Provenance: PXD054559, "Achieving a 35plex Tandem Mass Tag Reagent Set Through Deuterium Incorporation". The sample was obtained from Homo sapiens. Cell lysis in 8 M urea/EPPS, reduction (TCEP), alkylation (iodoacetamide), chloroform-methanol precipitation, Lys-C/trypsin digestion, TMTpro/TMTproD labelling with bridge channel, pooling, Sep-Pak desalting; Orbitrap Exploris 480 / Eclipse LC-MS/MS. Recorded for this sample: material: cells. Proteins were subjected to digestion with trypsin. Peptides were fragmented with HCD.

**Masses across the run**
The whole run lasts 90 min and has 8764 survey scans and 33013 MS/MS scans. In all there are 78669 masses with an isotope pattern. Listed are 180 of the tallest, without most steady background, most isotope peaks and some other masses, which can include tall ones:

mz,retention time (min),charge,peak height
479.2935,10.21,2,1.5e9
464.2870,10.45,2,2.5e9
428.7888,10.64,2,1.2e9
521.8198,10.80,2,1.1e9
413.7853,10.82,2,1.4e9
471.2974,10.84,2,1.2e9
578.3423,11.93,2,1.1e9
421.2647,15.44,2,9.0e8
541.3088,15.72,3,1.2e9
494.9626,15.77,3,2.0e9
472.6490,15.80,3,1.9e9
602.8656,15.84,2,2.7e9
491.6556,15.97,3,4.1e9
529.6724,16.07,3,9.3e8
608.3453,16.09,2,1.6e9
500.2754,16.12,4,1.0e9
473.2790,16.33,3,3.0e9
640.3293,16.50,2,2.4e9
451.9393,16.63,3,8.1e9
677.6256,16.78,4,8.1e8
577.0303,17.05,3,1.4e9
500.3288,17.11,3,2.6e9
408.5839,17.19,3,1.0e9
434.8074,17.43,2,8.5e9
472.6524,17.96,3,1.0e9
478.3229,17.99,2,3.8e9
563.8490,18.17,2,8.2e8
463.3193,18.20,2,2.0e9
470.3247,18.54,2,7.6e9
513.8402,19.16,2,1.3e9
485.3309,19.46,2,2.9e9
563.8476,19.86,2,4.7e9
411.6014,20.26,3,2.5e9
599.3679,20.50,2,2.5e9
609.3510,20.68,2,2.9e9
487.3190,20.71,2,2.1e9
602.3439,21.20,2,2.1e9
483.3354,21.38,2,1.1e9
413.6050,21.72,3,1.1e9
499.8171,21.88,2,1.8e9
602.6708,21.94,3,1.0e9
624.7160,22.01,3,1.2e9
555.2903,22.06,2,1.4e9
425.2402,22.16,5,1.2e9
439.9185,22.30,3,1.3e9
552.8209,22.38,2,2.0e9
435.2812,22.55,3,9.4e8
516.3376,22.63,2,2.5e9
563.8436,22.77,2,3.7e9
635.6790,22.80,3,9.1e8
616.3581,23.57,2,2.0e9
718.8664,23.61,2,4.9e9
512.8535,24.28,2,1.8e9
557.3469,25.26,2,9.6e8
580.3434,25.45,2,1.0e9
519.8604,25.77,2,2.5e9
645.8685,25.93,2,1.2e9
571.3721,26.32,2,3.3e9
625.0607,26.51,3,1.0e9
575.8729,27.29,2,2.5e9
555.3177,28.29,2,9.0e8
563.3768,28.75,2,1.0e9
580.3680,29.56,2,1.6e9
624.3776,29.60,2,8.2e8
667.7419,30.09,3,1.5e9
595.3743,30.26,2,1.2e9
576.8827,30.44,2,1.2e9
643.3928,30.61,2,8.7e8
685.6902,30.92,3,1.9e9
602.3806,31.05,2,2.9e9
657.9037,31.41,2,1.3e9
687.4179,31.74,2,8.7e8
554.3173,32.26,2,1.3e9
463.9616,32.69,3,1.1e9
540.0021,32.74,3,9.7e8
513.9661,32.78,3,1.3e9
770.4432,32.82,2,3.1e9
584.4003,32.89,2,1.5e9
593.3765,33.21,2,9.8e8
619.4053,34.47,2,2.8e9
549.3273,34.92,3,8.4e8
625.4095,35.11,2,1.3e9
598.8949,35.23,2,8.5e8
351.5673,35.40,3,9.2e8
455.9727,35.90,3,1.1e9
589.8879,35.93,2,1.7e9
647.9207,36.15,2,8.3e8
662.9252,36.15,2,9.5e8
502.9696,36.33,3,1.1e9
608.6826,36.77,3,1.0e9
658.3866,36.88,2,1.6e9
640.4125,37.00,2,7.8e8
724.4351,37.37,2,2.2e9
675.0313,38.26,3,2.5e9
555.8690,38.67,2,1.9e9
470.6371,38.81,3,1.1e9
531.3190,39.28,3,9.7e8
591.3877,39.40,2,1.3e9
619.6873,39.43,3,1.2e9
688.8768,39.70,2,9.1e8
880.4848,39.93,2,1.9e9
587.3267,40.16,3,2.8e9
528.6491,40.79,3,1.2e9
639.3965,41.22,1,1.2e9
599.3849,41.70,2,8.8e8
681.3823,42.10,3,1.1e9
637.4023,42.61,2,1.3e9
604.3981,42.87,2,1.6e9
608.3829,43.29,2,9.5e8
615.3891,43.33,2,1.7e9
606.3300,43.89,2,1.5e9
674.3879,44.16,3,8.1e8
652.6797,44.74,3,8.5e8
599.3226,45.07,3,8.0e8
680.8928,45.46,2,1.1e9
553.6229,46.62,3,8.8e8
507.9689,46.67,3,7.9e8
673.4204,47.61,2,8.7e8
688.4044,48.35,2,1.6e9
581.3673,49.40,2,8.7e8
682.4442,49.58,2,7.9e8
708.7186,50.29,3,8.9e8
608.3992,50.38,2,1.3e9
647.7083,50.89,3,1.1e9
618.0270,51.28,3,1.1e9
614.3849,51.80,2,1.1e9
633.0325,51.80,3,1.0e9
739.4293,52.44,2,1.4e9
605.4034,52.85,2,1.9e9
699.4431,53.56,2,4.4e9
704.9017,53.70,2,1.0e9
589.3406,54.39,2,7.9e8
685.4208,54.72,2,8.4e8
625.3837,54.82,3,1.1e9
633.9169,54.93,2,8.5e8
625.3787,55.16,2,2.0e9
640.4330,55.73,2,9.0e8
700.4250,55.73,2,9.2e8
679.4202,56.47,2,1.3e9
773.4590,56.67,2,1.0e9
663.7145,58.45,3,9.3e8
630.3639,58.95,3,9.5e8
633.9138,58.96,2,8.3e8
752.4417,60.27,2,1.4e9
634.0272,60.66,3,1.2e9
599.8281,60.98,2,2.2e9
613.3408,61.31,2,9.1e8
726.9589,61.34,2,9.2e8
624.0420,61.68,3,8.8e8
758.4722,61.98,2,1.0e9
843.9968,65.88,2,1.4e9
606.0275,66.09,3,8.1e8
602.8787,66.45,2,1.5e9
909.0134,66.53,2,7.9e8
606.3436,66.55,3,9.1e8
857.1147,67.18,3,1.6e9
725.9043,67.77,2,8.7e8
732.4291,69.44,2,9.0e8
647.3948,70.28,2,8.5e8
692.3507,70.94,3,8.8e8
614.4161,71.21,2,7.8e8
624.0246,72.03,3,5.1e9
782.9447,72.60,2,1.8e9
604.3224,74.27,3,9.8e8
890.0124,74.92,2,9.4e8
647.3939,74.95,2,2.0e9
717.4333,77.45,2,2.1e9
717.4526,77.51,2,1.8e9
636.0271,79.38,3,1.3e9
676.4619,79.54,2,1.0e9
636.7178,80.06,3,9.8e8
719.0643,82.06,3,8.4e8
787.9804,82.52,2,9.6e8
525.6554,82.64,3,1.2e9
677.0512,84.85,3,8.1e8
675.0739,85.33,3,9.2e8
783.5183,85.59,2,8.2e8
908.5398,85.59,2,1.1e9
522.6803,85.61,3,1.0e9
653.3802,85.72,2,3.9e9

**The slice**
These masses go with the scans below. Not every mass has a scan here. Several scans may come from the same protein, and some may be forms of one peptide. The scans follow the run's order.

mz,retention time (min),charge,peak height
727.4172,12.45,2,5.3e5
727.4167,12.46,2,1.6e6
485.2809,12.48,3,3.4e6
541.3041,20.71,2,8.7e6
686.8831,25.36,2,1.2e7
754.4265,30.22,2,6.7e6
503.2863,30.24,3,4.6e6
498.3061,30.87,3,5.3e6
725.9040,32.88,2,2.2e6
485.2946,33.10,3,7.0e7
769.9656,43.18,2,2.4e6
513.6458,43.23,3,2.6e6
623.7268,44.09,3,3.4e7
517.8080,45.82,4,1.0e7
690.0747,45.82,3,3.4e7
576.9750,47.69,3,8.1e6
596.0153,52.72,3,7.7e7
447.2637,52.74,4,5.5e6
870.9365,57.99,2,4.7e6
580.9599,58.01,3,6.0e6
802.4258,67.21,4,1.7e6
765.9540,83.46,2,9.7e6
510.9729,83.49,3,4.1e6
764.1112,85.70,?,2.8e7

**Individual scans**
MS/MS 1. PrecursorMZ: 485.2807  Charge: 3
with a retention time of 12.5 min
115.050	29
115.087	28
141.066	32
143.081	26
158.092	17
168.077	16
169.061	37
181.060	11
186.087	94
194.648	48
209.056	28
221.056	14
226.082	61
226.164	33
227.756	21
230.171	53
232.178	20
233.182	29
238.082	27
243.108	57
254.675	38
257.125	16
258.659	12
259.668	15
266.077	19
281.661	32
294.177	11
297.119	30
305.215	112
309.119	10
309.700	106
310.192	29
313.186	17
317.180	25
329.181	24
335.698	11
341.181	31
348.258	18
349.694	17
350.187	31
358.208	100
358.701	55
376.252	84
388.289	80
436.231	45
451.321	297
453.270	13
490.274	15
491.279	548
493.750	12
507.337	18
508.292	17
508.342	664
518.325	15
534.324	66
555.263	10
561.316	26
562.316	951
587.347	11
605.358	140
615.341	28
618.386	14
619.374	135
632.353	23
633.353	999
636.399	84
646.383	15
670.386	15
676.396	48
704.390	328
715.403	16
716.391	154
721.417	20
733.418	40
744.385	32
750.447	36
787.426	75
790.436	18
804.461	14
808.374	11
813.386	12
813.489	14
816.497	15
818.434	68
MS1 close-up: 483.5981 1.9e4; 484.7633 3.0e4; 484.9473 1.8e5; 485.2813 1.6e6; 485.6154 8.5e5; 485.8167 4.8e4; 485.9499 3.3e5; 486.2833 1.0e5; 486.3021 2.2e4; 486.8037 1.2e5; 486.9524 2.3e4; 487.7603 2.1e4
Hits:
1) (+304.21)-ADAAANQGK(+304.21)	very high
Peaks accounted for:
451.321 → y1
226.164 → y1++
508.342 → y2
254.675 → y2++
636.399 → y3
750.447 → y4
376.252 → b1
491.279 → b2
562.316 → b3
633.353 → b4
704.390 → b5
818.434 → b6
618.386 → y3-H2O
619.374 → y3-NH3
310.192 → y3-NH3++
733.418 → y4-NH3
804.461 → y5-NH3
615.341 → b4-H2O
348.258 → a1
534.324 → a3
605.358 → a4
676.396 → a5
790.436 → a6
115.087 → AA-CO internal
143.081 → AA internal
158.092 → AN-CO internal
186.087 → AN internal
243.108 → NQ internal
257.125 → AAN internal
305.215 → whole tag

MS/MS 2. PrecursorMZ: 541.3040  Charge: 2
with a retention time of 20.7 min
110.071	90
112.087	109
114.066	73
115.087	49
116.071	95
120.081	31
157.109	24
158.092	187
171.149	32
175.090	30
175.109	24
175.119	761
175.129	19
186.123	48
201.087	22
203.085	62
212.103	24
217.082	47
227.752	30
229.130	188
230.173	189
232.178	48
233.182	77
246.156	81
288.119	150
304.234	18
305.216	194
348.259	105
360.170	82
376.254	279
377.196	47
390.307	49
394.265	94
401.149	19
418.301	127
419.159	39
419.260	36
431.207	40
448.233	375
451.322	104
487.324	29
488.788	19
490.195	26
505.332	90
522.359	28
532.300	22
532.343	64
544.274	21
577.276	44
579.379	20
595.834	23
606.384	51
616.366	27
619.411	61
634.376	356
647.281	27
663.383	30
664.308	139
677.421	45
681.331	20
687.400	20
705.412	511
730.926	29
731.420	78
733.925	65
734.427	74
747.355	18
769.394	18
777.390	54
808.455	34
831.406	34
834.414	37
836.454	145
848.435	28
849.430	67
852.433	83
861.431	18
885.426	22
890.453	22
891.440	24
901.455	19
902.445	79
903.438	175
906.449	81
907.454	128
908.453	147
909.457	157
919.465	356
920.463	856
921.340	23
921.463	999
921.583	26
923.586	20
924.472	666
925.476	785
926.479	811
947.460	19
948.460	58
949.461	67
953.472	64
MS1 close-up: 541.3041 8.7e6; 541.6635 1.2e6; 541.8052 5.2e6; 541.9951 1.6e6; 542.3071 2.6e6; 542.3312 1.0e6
Hits:
1) (+304.21)-LSEAMAR	very high
Peaks accounted for:
175.119 → y1
246.156 → y2
377.196 → y3
448.233 → y4
577.276 → y5
664.308 → y6
418.301 → b1
505.332 → b2
634.376 → b3
705.412 → b4
836.454 → b5
157.109 → y1-H2O
158.092 → y1-NH3
229.130 → y2-NH3
360.170 → y3-NH3
431.207 → y4-NH3
647.281 → y6-NH3
487.324 → b2-H2O
616.366 → b3-H2O
687.400 → b4-H2O
390.307 → a1
606.384 → a3
808.455 → a5
532.300 → precursor-H2O++
288.119 → SEA internal
419.159 → SEAM internal
112.087 → immonium R-NH3
305.216 → whole tag

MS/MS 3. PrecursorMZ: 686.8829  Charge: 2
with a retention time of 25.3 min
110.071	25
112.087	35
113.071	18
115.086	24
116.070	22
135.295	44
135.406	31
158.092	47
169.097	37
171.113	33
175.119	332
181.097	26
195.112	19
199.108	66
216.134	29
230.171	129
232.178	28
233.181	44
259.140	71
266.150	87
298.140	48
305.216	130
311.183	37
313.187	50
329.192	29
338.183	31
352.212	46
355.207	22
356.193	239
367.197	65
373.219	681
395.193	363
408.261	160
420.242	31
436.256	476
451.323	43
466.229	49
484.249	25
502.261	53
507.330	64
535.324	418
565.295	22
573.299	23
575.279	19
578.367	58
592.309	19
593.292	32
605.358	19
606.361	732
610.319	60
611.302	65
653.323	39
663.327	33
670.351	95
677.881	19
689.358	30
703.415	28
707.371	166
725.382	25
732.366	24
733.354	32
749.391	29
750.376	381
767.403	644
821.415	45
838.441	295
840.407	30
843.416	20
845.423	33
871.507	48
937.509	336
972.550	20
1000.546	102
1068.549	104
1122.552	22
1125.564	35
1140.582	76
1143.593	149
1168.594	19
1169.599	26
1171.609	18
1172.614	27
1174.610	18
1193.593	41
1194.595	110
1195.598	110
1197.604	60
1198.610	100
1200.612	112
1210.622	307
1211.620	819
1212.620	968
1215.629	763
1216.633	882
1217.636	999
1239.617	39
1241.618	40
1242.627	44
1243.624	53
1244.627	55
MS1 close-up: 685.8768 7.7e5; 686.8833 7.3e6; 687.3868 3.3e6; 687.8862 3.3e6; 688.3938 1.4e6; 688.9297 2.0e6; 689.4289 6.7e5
Hits:
1) (+304.21)-MVAPPAEPTR	very high
Peaks accounted for:
175.119 → y1
373.219 → y3
502.261 → y4
573.299 → y5
670.351 → y6
767.403 → y7
838.441 → y8
937.509 → y9
436.256 → b1
535.324 → b2
606.361 → b3
703.415 → b4
871.507 → b6
1000.546 → b7
158.092 → y1-NH3
259.140 → y2-NH3
355.207 → y3-H2O
356.193 → y3-NH3
484.249 → y4-H2O
653.323 → y6-NH3
749.391 → y7-H2O
750.376 → y7-NH3
821.415 → y8-NH3
408.261 → a1
507.330 → a2
578.367 → a3
972.550 → a7
677.881 → precursor-H2O++
266.150 → APP internal
298.140 → PAE internal
395.193 → PPAE internal
593.292 → PPAEPT internal
112.087 → immonium R-NH3
305.216 → whole tag

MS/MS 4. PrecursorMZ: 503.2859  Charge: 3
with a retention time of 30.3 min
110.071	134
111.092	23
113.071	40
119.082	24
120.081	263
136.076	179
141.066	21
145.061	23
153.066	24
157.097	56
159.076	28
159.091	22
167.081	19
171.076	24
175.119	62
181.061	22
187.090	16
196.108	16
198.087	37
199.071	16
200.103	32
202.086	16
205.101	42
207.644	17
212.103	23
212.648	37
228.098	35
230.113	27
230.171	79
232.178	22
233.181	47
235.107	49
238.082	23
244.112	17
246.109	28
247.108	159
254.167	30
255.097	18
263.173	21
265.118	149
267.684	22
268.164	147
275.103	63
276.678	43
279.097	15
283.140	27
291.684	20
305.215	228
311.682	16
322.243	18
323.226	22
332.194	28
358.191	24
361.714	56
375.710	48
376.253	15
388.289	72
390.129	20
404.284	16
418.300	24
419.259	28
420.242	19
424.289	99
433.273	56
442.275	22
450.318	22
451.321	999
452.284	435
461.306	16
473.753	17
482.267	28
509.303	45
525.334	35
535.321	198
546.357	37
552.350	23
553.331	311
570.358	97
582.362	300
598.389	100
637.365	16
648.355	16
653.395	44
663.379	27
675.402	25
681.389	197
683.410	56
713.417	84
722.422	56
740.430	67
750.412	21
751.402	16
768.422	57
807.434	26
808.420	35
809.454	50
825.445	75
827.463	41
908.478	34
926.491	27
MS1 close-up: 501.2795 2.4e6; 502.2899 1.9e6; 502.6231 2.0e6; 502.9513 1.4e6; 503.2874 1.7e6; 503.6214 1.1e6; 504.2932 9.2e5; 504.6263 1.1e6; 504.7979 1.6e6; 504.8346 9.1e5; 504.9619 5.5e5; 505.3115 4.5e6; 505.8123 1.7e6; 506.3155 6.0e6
Hits:
1) (+304.21)-FTQSGTMK(+304.21)	very high
Peaks accounted for:
451.321 → y1
582.362 → y2
291.684 → y2++
683.410 → y3
740.430 → y4
827.463 → y5
452.284 → b1
553.331 → b2
681.389 → b3
768.422 → b4
825.445 → b5
926.491 → b6
722.422 → y4-H2O
361.714 → y4-H2O++
809.454 → y5-H2O
535.321 → b2-H2O
663.379 → b3-H2O
750.412 → b4-H2O
751.402 → b4-NH3
807.434 → b5-H2O
808.420 → b5-NH3
908.478 → b6-H2O
424.289 → a1
525.334 → a2
653.395 → a3
141.066 → GT-H2O internal
145.061 → SG internal
159.076 → GT internal
212.103 → TQ-H2O internal
228.098 → SGT-H2O internal
230.113 → TQ internal
246.109 → SGT internal
120.081 → immonium F
305.215 → whole tag

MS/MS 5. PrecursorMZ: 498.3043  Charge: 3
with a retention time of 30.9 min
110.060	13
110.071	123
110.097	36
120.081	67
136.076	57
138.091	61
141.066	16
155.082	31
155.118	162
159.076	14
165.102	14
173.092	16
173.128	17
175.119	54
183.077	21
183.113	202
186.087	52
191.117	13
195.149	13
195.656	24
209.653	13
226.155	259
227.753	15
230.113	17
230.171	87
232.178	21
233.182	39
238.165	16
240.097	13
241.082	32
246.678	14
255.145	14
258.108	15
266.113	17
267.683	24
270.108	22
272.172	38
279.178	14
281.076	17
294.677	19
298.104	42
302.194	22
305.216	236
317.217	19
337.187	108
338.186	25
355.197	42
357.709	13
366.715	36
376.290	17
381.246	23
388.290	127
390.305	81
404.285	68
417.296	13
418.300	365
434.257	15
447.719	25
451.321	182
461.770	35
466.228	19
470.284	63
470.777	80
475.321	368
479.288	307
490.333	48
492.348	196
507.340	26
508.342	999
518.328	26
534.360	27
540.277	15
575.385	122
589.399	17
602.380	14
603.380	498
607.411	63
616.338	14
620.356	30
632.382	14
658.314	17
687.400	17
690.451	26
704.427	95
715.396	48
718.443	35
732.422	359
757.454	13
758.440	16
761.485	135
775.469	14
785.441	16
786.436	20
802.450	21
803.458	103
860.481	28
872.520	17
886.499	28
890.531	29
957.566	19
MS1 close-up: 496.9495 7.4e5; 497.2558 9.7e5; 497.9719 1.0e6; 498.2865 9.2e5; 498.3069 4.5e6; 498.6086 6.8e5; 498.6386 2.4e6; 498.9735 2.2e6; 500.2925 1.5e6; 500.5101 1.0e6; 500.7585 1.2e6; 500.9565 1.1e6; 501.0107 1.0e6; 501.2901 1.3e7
Hits:
1) (+304.21)-LGQEAT(-18.01)VGK(+304.21)	high
Peaks accounted for:
451.321 → y1
508.342 → y2
607.411 → y3
690.451 → y4
761.485 → y5
381.246 → y5++
890.531 → y6
418.300 → b1
475.321 → b2
603.380 → b3
732.422 → b4
803.458 → b5
886.499 → b6
490.333 → y2-H2O
589.399 → y3-H2O
872.520 → y6-H2O
715.396 → b4-NH3
786.436 → b5-NH3
390.305 → a1
575.385 → a3
704.427 → a4
775.469 → a5
155.082 → AT(-18.01) internal
155.118 → T(-18.01)V-CO internal
165.102 → T(-18.01)V-H2O internal
183.113 → T(-18.01)V internal
186.087 → GQ internal
230.113 → QE-CO internal
240.097 → QE-H2O internal
258.108 → QE internal
305.216 → whole tag

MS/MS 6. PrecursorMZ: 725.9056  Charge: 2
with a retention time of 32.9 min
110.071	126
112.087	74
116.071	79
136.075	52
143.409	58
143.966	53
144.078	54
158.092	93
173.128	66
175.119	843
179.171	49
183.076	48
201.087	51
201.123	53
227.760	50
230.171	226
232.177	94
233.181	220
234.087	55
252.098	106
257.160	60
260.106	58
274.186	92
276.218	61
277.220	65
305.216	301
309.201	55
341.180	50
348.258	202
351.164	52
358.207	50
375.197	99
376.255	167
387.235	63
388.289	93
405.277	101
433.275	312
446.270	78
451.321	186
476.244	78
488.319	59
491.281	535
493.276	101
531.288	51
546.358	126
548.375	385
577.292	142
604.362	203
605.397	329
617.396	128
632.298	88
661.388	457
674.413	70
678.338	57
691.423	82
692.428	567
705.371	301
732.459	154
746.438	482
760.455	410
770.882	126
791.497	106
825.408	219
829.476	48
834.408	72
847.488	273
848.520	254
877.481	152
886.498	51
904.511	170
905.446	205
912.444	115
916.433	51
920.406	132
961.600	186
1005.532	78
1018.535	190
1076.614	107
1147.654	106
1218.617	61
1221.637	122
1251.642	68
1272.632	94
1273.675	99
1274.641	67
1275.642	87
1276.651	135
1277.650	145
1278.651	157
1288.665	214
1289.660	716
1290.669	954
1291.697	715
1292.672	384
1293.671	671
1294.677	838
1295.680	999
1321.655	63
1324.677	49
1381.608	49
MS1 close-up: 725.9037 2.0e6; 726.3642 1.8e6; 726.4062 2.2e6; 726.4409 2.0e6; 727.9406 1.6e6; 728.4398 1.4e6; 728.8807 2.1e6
Hits:
1) (+304.21)-QLAEMQATVR	very high
Peaks accounted for:
175.119 → y1
274.186 → y2
446.270 → y4
705.371 → y6
834.408 → y7
905.446 → y8
1018.535 → y9
433.275 → b1
546.358 → b2
617.396 → b3
746.438 → b4
877.481 → b5
1005.532 → b6
158.092 → y1-NH3
257.160 → y2-NH3
358.207 → y3-NH3
405.277 → a1
112.087 → immonium R-NH3
305.216 → whole tag

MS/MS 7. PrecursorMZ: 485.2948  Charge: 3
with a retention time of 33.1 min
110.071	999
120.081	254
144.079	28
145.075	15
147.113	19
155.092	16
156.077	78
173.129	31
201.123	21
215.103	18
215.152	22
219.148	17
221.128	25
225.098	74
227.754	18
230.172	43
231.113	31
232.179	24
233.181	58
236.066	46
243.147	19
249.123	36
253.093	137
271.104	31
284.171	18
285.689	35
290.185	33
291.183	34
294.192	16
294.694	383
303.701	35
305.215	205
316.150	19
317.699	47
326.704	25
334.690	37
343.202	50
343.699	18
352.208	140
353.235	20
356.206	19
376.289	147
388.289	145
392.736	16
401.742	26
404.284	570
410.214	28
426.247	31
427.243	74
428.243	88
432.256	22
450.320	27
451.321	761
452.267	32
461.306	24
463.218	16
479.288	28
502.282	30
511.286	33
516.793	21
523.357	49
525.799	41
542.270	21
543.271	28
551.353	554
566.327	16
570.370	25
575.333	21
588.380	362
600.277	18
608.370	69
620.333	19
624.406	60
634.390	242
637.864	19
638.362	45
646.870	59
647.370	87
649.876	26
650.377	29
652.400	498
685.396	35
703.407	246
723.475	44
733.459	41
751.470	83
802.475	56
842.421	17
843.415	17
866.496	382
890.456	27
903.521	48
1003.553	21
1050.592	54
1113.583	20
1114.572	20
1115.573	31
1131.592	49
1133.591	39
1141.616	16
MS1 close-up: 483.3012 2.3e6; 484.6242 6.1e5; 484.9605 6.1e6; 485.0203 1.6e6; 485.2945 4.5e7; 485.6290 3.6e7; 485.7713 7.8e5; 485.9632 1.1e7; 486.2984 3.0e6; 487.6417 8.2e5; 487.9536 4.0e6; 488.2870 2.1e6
Hits:
1) (+304.21)-VFTVDHK(+304.21)	very high
Peaks accounted for:
451.321 → y1
588.380 → y2
294.694 → y2++
703.407 → y3
352.208 → y3++
802.475 → y4
401.742 → y4++
903.521 → y5
452.267 → y5++
1050.592 → y6
525.799 → y6++
404.284 → b1
551.353 → b2
652.400 → b3
751.470 → b4
866.496 → b5
1003.553 → b6
502.282 → b6++
570.370 → y2-H2O
685.396 → y3-H2O
343.202 → y3-H2O++
392.736 → y4-H2O++
516.793 → y6-H2O++
634.390 → b3-H2O
733.459 → b4-H2O
376.289 → a1
523.357 → a2
624.406 → a3
723.475 → a4
479.288 → precursor-H2O+++
173.129 → TV-CO internal
201.123 → TV internal
215.103 → VD internal
221.128 → FT-CO internal
225.098 → DH-CO internal
231.113 → FT-H2O internal
249.123 → FT internal
253.093 → DH internal
316.150 → TVD internal
463.218 → FTVD internal
110.071 → immonium H
120.081 → immonium F
305.215 → whole tag

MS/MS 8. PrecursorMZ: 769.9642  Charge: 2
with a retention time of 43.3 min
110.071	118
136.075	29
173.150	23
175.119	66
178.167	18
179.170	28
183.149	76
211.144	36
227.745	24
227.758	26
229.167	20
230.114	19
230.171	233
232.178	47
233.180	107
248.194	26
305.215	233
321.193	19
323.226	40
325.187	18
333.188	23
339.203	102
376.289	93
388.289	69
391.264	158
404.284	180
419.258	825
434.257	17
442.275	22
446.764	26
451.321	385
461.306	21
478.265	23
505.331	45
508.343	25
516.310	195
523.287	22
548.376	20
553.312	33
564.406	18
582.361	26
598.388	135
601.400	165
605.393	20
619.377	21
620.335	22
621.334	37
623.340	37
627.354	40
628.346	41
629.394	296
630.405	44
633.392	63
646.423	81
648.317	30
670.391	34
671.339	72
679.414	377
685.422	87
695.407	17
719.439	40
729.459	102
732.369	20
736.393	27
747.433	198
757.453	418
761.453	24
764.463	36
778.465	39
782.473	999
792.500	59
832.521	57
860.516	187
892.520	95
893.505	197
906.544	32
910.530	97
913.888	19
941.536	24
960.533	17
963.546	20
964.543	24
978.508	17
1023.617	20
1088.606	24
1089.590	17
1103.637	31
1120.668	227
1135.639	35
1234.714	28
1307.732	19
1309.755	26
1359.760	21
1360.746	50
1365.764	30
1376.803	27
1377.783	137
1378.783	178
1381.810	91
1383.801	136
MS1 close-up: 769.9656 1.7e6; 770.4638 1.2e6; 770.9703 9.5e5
Hits:
1) (+304.21)-NPIQPSFK(+304.21)	very high
Peaks accounted for:
451.321 → y1
598.388 → y2
685.422 → y3
782.473 → y4
910.530 → y5
1023.617 → y6
1120.668 → y7
419.258 → b1
516.310 → b2
629.394 → b3
757.453 → b4
941.536 → b6
1088.606 → b7
764.463 → y4-H2O
892.520 → y5-H2O
893.505 → y5-NH3
446.764 → y5-H2O++
1103.637 → y7-NH3
391.264 → a1
601.400 → a3
729.459 → a4
761.453 → precursor-NH3++
183.149 → PI-CO internal
211.144 → PI internal
339.203 → PIQ internal
523.287 → PIQPS internal
305.215 → whole tag

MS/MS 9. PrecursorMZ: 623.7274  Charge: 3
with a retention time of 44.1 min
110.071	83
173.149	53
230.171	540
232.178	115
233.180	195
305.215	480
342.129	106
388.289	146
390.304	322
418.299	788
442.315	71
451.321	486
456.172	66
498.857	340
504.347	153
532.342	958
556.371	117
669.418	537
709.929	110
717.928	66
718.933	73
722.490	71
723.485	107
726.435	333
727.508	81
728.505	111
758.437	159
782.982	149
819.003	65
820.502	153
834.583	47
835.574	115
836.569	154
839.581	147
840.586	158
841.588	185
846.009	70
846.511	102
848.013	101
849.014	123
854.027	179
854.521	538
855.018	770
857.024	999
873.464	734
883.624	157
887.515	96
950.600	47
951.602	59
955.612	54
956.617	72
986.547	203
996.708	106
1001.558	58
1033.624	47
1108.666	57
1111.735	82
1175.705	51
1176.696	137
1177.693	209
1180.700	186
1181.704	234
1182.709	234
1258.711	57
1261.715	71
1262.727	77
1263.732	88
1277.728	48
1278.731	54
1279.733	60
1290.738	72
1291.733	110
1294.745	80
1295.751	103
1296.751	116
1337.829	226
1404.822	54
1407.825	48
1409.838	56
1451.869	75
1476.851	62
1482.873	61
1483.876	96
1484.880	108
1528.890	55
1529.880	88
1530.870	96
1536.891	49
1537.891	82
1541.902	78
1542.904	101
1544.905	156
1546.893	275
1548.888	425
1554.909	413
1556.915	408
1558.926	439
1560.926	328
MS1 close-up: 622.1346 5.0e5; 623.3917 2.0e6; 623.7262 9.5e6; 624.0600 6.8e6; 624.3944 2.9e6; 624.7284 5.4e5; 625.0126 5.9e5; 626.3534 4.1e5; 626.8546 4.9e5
Hits:
1) (+304.21)-LNPEDIK(+304.21)K(+304.21)	very high
Peaks accounted for:
451.321 → y1
883.624 → y2
442.315 → y2++
996.708 → y3
498.857 → y3++
1111.735 → y4
556.371 → y4++
1337.829 → y6
669.418 → y6++
1451.869 → y7
726.435 → y7++
418.299 → b1
532.342 → b2
758.437 → b4
873.464 → b5
986.547 → b6
709.929 → b7++
717.928 → y7-NH3++
390.304 → a1
504.347 → a2
342.129 → PED internal
456.172 → NPED internal
887.515 → PEDIK(+304.21) internal
305.215 → whole tag

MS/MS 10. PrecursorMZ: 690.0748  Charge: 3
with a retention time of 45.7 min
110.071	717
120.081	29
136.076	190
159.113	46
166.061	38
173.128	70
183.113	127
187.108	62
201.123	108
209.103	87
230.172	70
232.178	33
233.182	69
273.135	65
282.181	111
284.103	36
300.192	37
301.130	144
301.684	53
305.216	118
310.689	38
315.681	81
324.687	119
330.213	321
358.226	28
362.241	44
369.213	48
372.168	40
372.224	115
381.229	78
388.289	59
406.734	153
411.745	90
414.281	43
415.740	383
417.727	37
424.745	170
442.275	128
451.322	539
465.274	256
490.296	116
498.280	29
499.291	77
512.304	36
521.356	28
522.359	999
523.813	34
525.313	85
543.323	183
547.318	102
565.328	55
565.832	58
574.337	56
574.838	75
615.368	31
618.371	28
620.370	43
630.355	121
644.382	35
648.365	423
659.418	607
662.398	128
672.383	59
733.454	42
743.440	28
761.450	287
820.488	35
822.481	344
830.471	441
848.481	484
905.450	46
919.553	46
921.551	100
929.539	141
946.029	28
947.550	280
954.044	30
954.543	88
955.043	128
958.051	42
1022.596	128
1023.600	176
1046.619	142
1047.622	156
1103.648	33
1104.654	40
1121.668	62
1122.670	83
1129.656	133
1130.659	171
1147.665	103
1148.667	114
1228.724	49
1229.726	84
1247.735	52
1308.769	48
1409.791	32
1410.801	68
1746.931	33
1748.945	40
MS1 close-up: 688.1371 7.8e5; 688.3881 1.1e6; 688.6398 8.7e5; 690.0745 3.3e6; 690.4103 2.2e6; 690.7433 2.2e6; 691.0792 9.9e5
Hits:
1) (+304.21)-GQGTLSVVTVYHAK(+304.21)	very high
Peaks accounted for:
451.322 → y1
522.359 → y2
659.418 → y3
330.213 → y3++
822.481 → y4
411.745 → y4++
921.551 → y5
1022.596 → y6
1121.668 → y7
362.241 → b1
490.296 → b2
547.318 → b3
648.365 → b4
761.450 → b5
848.481 → b6
947.550 → b7
1046.619 → b8
1147.665 → b9
1409.791 → b11
1103.648 → y7-H2O
630.355 → b4-H2O
743.440 → b5-H2O
830.471 → b6-H2O
929.539 → b7-H2O
1129.656 → b9-H2O
1228.724 → b10-H2O
620.370 → a4
733.454 → a5
820.488 → a6
919.553 → a7
159.113 → SV-CO internal
173.128 → LS-CO internal
183.113 → LS-H2O internal
187.108 → SV internal
201.123 → LS internal
209.103 → HA internal
273.135 → YH-CO internal
282.181 → LSV-H2O internal
300.192 → LSV internal
301.130 → YH internal
372.168 → YHA internal
110.071 → immonium H
136.076 → immonium Y
305.216 → whole tag
1047.622 → b8 isotope
1104.654 → y7-H2O isotope
1122.670 → y7 isotope
1130.659 → b9-H2O isotope
1148.667 → b9 isotope

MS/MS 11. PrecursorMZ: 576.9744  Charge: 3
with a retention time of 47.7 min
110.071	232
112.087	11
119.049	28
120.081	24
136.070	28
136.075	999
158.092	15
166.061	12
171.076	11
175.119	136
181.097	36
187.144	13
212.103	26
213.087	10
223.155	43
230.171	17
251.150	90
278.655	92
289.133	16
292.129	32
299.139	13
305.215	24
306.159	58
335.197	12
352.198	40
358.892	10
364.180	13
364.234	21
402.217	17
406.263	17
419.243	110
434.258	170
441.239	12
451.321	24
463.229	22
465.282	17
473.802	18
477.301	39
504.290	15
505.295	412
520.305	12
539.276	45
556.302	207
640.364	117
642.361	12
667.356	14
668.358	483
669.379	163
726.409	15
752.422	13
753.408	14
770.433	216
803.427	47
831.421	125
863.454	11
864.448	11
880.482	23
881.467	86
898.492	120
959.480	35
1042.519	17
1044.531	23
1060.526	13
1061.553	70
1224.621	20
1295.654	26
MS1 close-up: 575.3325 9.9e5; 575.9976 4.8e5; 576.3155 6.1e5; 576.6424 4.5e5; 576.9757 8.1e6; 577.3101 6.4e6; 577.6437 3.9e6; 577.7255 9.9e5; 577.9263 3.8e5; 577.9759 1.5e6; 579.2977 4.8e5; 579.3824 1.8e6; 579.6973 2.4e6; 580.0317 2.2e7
Hits:
1) (+304.21)-EAYYQTLHLMR	very high
Peaks accounted for:
175.119 → y1
306.159 → y2
419.243 → y3
556.302 → y4
278.655 → y4++
335.197 → y5++
770.433 → y6
898.492 → y7
1061.553 → y8
1224.621 → y9
1295.654 → y10
434.258 → b1
505.295 → b2
668.358 → b3
831.421 → b4
959.480 → b5
1060.526 → b6
158.092 → y1-NH3
289.133 → y2-NH3
402.217 → y3-NH3
539.276 → y4-NH3
752.422 → y6-H2O
753.408 → y6-NH3
880.482 → y7-H2O
881.467 → y7-NH3
441.239 → y7-NH3++
1044.531 → y8-NH3
1042.519 → b6-H2O
406.263 → a1
477.301 → a2
640.364 → a3
803.427 → a4
223.155 → LH-CO internal
251.150 → LH internal
292.129 → YQ internal
352.198 → TLH internal
364.234 → LHL internal
465.282 → TLHL internal
110.071 → immonium H
112.087 → immonium R-NH3
136.075 → immonium Y
305.215 → whole tag

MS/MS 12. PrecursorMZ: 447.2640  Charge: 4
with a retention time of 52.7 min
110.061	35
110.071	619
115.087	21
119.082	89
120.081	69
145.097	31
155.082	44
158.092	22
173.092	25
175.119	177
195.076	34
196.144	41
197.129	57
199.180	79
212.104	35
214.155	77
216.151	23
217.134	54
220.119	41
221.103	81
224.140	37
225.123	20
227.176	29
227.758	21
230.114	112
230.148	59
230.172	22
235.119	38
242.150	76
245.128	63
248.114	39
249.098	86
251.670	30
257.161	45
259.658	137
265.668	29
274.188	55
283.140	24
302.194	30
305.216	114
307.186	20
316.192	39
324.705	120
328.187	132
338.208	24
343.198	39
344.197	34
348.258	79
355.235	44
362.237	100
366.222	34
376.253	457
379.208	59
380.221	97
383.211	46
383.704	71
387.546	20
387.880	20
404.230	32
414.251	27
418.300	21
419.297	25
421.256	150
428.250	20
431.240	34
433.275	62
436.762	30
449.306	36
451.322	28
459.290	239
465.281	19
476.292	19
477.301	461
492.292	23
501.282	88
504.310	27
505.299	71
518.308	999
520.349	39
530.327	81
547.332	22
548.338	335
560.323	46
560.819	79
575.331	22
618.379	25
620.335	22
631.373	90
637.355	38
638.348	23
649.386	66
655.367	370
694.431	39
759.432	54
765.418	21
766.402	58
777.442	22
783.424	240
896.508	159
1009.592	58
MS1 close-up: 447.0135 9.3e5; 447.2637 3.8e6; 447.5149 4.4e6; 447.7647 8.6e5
Hits:
1) (+304.21)-ATATQLLQHPFVR	very high
Peaks accounted for:
175.119 → y1
274.188 → y2
421.256 → y3
518.308 → y4
259.658 → y4++
655.367 → y5
328.187 → y5++
783.424 → y6
896.508 → y7
1009.592 → y8
505.299 → y8++
376.253 → b1
477.301 → b2
548.338 → b3
649.386 → b4
777.442 → b5
158.092 → y1-NH3
257.161 → y2-NH3
404.230 → y3-NH3
501.282 → y4-NH3
638.348 → y5-NH3
766.402 → y6-NH3
383.704 → y6-NH3++
560.819 → y9-NH3++
459.290 → b2-H2O
530.327 → b3-H2O
631.373 → b4-H2O
759.432 → b5-H2O
348.258 → a1
449.306 → a2
145.097 → TA-CO internal
155.082 → TA-H2O internal
173.092 → TA internal
199.180 → LL-CO internal
212.104 → TQ-H2O internal
214.155 → QL-CO internal
217.134 → PF-CO internal
227.176 → LL internal
230.114 → TQ internal
235.119 → HP internal
242.150 → QL internal
245.128 → PF internal
343.198 → TQL internal
344.197 → PFV internal
355.235 → QLL internal
379.208 → LQH internal
492.292 → LLQH internal
110.071 → immonium H
120.081 → immonium F
305.216 → whole tag

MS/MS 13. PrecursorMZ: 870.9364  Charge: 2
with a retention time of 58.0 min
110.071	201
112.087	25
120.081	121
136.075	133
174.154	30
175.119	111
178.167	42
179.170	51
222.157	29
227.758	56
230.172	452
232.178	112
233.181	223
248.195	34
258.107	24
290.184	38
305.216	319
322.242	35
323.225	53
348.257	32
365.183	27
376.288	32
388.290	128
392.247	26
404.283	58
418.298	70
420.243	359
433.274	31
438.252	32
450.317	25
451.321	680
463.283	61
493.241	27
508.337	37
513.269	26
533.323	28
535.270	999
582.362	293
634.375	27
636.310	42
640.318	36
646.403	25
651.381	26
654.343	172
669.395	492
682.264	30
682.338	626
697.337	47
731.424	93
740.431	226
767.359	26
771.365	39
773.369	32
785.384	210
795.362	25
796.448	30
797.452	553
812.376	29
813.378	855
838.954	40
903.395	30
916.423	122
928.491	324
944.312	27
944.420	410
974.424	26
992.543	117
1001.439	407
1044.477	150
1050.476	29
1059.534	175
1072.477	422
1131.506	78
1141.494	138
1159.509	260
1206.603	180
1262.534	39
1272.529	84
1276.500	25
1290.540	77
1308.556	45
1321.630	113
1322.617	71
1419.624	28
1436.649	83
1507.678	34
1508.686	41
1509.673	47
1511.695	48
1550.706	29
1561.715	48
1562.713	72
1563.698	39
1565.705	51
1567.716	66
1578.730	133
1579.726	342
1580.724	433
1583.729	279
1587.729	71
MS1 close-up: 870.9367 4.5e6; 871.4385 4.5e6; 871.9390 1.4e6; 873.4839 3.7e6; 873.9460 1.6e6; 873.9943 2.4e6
Hits:
1) (+304.21)-DDFMMGASMK(+304.21)	very high
Peaks accounted for:
451.321 → y1
582.362 → y2
669.395 → y3
740.431 → y4
797.452 → y5
928.491 → y6
1059.534 → y7
1206.603 → y8
1321.630 → y9
420.243 → b1
535.270 → b2
682.338 → b3
813.378 → b4
944.420 → b5
1001.439 → b6
1072.477 → b7
1159.509 → b8
1290.540 → b9
651.381 → y3-H2O
795.362 → b4-H2O
1141.494 → b8-H2O
1272.529 → b9-H2O
392.247 → a1
654.343 → a3
785.384 → a4
916.423 → a5
1044.477 → a7
120.081 → immonium F
305.216 → whole tag

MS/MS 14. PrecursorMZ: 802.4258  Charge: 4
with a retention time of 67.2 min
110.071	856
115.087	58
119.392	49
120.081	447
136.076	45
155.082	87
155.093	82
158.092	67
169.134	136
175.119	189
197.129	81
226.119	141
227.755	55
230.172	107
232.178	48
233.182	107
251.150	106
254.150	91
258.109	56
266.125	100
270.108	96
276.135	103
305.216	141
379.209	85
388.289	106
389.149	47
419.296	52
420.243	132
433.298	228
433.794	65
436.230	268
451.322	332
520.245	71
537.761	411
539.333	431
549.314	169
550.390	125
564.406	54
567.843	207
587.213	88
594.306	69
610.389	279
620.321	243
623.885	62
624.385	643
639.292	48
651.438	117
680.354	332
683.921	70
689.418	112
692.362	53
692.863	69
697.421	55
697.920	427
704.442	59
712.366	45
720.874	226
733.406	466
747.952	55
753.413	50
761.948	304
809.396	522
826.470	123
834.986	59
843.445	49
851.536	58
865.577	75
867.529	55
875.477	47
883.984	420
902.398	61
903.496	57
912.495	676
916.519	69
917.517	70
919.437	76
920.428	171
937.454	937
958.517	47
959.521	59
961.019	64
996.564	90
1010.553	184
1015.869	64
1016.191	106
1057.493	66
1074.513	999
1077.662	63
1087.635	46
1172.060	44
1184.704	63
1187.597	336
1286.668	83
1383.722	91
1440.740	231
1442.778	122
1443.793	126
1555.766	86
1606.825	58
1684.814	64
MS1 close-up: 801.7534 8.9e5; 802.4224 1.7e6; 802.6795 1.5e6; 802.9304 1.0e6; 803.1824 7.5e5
Hits:
1) (+304.21)-QK(+304.21)PDGIFQEDGPVIHQEMIGGFR	very high
Peaks accounted for:
175.119 → y1
379.209 → y3
436.230 → y4
549.314 → y5
680.354 → y6
809.396 → y7
937.454 → y8
1074.513 → y9
537.761 → y9++
1187.597 → y10
594.306 → y10++
1286.668 → y11
1383.722 → y12
692.362 → y12++
1440.740 → y13
720.874 → y13++
1555.766 → y14
1684.814 → y15
865.577 → b2
1077.662 → b4
539.333 → b4++
567.843 → b5++
624.385 → b6++
697.920 → b7++
761.948 → b8++
826.470 → b9++
883.984 → b10++
912.495 → b11++
961.019 → b12++
1010.553 → b13++
158.092 → y1-NH3
919.437 → y8-H2O
920.428 → y8-NH3
1057.493 → y9-NH3
712.366 → y13-NH3++
875.477 → b10-NH3++
903.496 → b11-H2O++
155.082 → GP internal
169.134 → PV-CO internal
197.129 → PV internal
251.150 → IH internal
254.150 → GPV internal
258.109 → QE internal
266.125 → HQ internal
270.108 → PDG internal
276.135 → FQ internal
389.149 → QEM internal
110.071 → immonium H
120.081 → immonium F
305.216 → whole tag
692.863 → y12++ isotope

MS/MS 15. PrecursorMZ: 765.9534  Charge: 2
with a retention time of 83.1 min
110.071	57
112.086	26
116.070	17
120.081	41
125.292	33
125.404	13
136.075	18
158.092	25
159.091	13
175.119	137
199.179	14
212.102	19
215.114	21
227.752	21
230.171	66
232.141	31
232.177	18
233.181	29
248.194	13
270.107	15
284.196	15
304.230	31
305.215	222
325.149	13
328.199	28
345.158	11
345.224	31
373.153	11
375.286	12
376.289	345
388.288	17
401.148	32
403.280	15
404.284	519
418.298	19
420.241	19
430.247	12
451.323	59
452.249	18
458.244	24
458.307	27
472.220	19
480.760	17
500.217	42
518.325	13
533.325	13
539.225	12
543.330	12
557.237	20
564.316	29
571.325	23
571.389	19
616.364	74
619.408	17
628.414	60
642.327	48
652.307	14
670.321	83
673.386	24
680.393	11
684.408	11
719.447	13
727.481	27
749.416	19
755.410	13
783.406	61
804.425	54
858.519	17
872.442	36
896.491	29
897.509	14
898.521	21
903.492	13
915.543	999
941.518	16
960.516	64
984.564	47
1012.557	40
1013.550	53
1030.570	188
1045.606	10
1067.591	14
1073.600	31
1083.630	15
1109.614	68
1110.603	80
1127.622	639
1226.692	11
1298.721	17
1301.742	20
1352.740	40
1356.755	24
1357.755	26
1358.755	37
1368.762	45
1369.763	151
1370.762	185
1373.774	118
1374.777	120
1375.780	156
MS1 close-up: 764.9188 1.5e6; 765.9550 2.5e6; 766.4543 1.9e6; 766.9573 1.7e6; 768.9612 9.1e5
Hits:
1) (+304.21)-VPDGMVGLIIGR	very high
Peaks accounted for:
175.119 → y1
232.141 → y2
345.224 → y3
458.307 → y4
571.389 → y5
628.414 → y6
727.481 → y7
858.519 → y8
915.543 → y9
1030.570 → y10
1127.622 → y11
564.316 → y11++
404.284 → b1
616.364 → b3
673.386 → b4
804.425 → b5
903.492 → b6
960.516 → b7
1073.600 → b8
158.092 → y1-NH3
215.114 → y2-NH3
328.199 → y3-NH3
898.521 → y9-NH3
1012.557 → y10-H2O
1013.550 → y10-NH3
1109.614 → y11-H2O
1110.603 → y11-NH3
376.289 → a1
1045.606 → a8
270.107 → PDG internal
284.196 → GLI internal
345.158 → GMVG internal
401.148 → PDGM internal
500.217 → PDGMV internal
557.237 → PDGMVG internal
112.086 → immonium R-NH3
305.215 → whole tag

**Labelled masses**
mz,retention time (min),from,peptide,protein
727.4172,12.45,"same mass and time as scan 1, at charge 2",(+304.21)-ADAAANQGK(+304.21),RRBP1
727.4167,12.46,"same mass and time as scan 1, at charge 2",(+304.21)-ADAAANQGK(+304.21),RRBP1
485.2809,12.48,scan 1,(+304.21)-ADAAANQGK(+304.21),RRBP1
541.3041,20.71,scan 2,(+304.21)-LSEAMAR,MCM6
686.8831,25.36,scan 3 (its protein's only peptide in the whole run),(+304.21)-MVAPPAEPTR,LDB1 (or a close relative) (rests on one peptide)
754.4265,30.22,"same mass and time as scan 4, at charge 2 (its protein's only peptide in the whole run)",(+304.21)-FTQSGTMK(+304.21),CTCF (or a close relative) (rests on one peptide)
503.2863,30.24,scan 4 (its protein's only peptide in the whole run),(+304.21)-FTQSGTMK(+304.21),CTCF (or a close relative) (rests on one peptide)
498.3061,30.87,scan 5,(+304.21)-LGQEAT(-18.01)VGK(+304.21),ACLY
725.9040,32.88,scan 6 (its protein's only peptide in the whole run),(+304.21)-QLAEMQATVR,CEP83 (rests on one peptide)
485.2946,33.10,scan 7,(+304.21)-VFTVDHK(+304.21),"C3 of Bos taurus, a contaminant"
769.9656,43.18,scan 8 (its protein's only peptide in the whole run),(+304.21)-NPIQPSFK(+304.21),MTNAP1 (rests on one peptide)
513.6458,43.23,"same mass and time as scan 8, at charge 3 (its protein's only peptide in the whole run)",(+304.21)-NPIQPSFK(+304.21),MTNAP1 (rests on one peptide)
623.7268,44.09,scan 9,(+304.21)-LNPEDIK(+304.21)K(+304.21),ACLY
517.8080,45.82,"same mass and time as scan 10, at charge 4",(+304.21)-GQGTLSVVTVYHAK(+304.21),"C3 of Bos taurus, a contaminant"
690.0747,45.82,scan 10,(+304.21)-GQGTLSVVTVYHAK(+304.21),"C3 of Bos taurus, a contaminant"
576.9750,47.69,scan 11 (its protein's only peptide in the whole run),(+304.21)-EAYYQTLHLMR,RIOK3 (rests on one peptide)
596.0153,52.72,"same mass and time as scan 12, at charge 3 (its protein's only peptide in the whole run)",(+304.21)-ATATQLLQHPFVR,STK4 (rests on one peptide)
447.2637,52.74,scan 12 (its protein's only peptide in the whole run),(+304.21)-ATATQLLQHPFVR,STK4 (rests on one peptide)
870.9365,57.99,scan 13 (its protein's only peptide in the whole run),(+304.21)-DDFMMGASMK(+304.21),RRP15 (rests on one peptide)
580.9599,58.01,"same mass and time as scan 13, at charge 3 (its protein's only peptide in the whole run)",(+304.21)-DDFMMGASMK(+304.21),RRP15 (rests on one peptide)
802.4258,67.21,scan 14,(+304.21)-QK(+304.21)PDGIFQEDGPVIHQEMIGGFR,"C3 of Bos taurus, a contaminant"
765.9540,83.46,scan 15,(+304.21)-VPDGMVGLIIGR,KHSRP
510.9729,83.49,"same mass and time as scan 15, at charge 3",(+304.21)-VPDGMVGLIIGR,KHSRP
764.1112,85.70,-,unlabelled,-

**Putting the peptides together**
- Scans 5 and 9: 2 peptides of ATP-citrate synthase (ACLY, P53396). These scans cover residues 89-97 and 160-167 of its 1101 residues.
- Scans 7, 10 and 14: 3 peptides of Complement C3 (C3, Q2UVX4, Bos taurus), a common contaminant. These scans cover residues 148-154, 1111-1133 and 1337-1350 of its 1661 residues.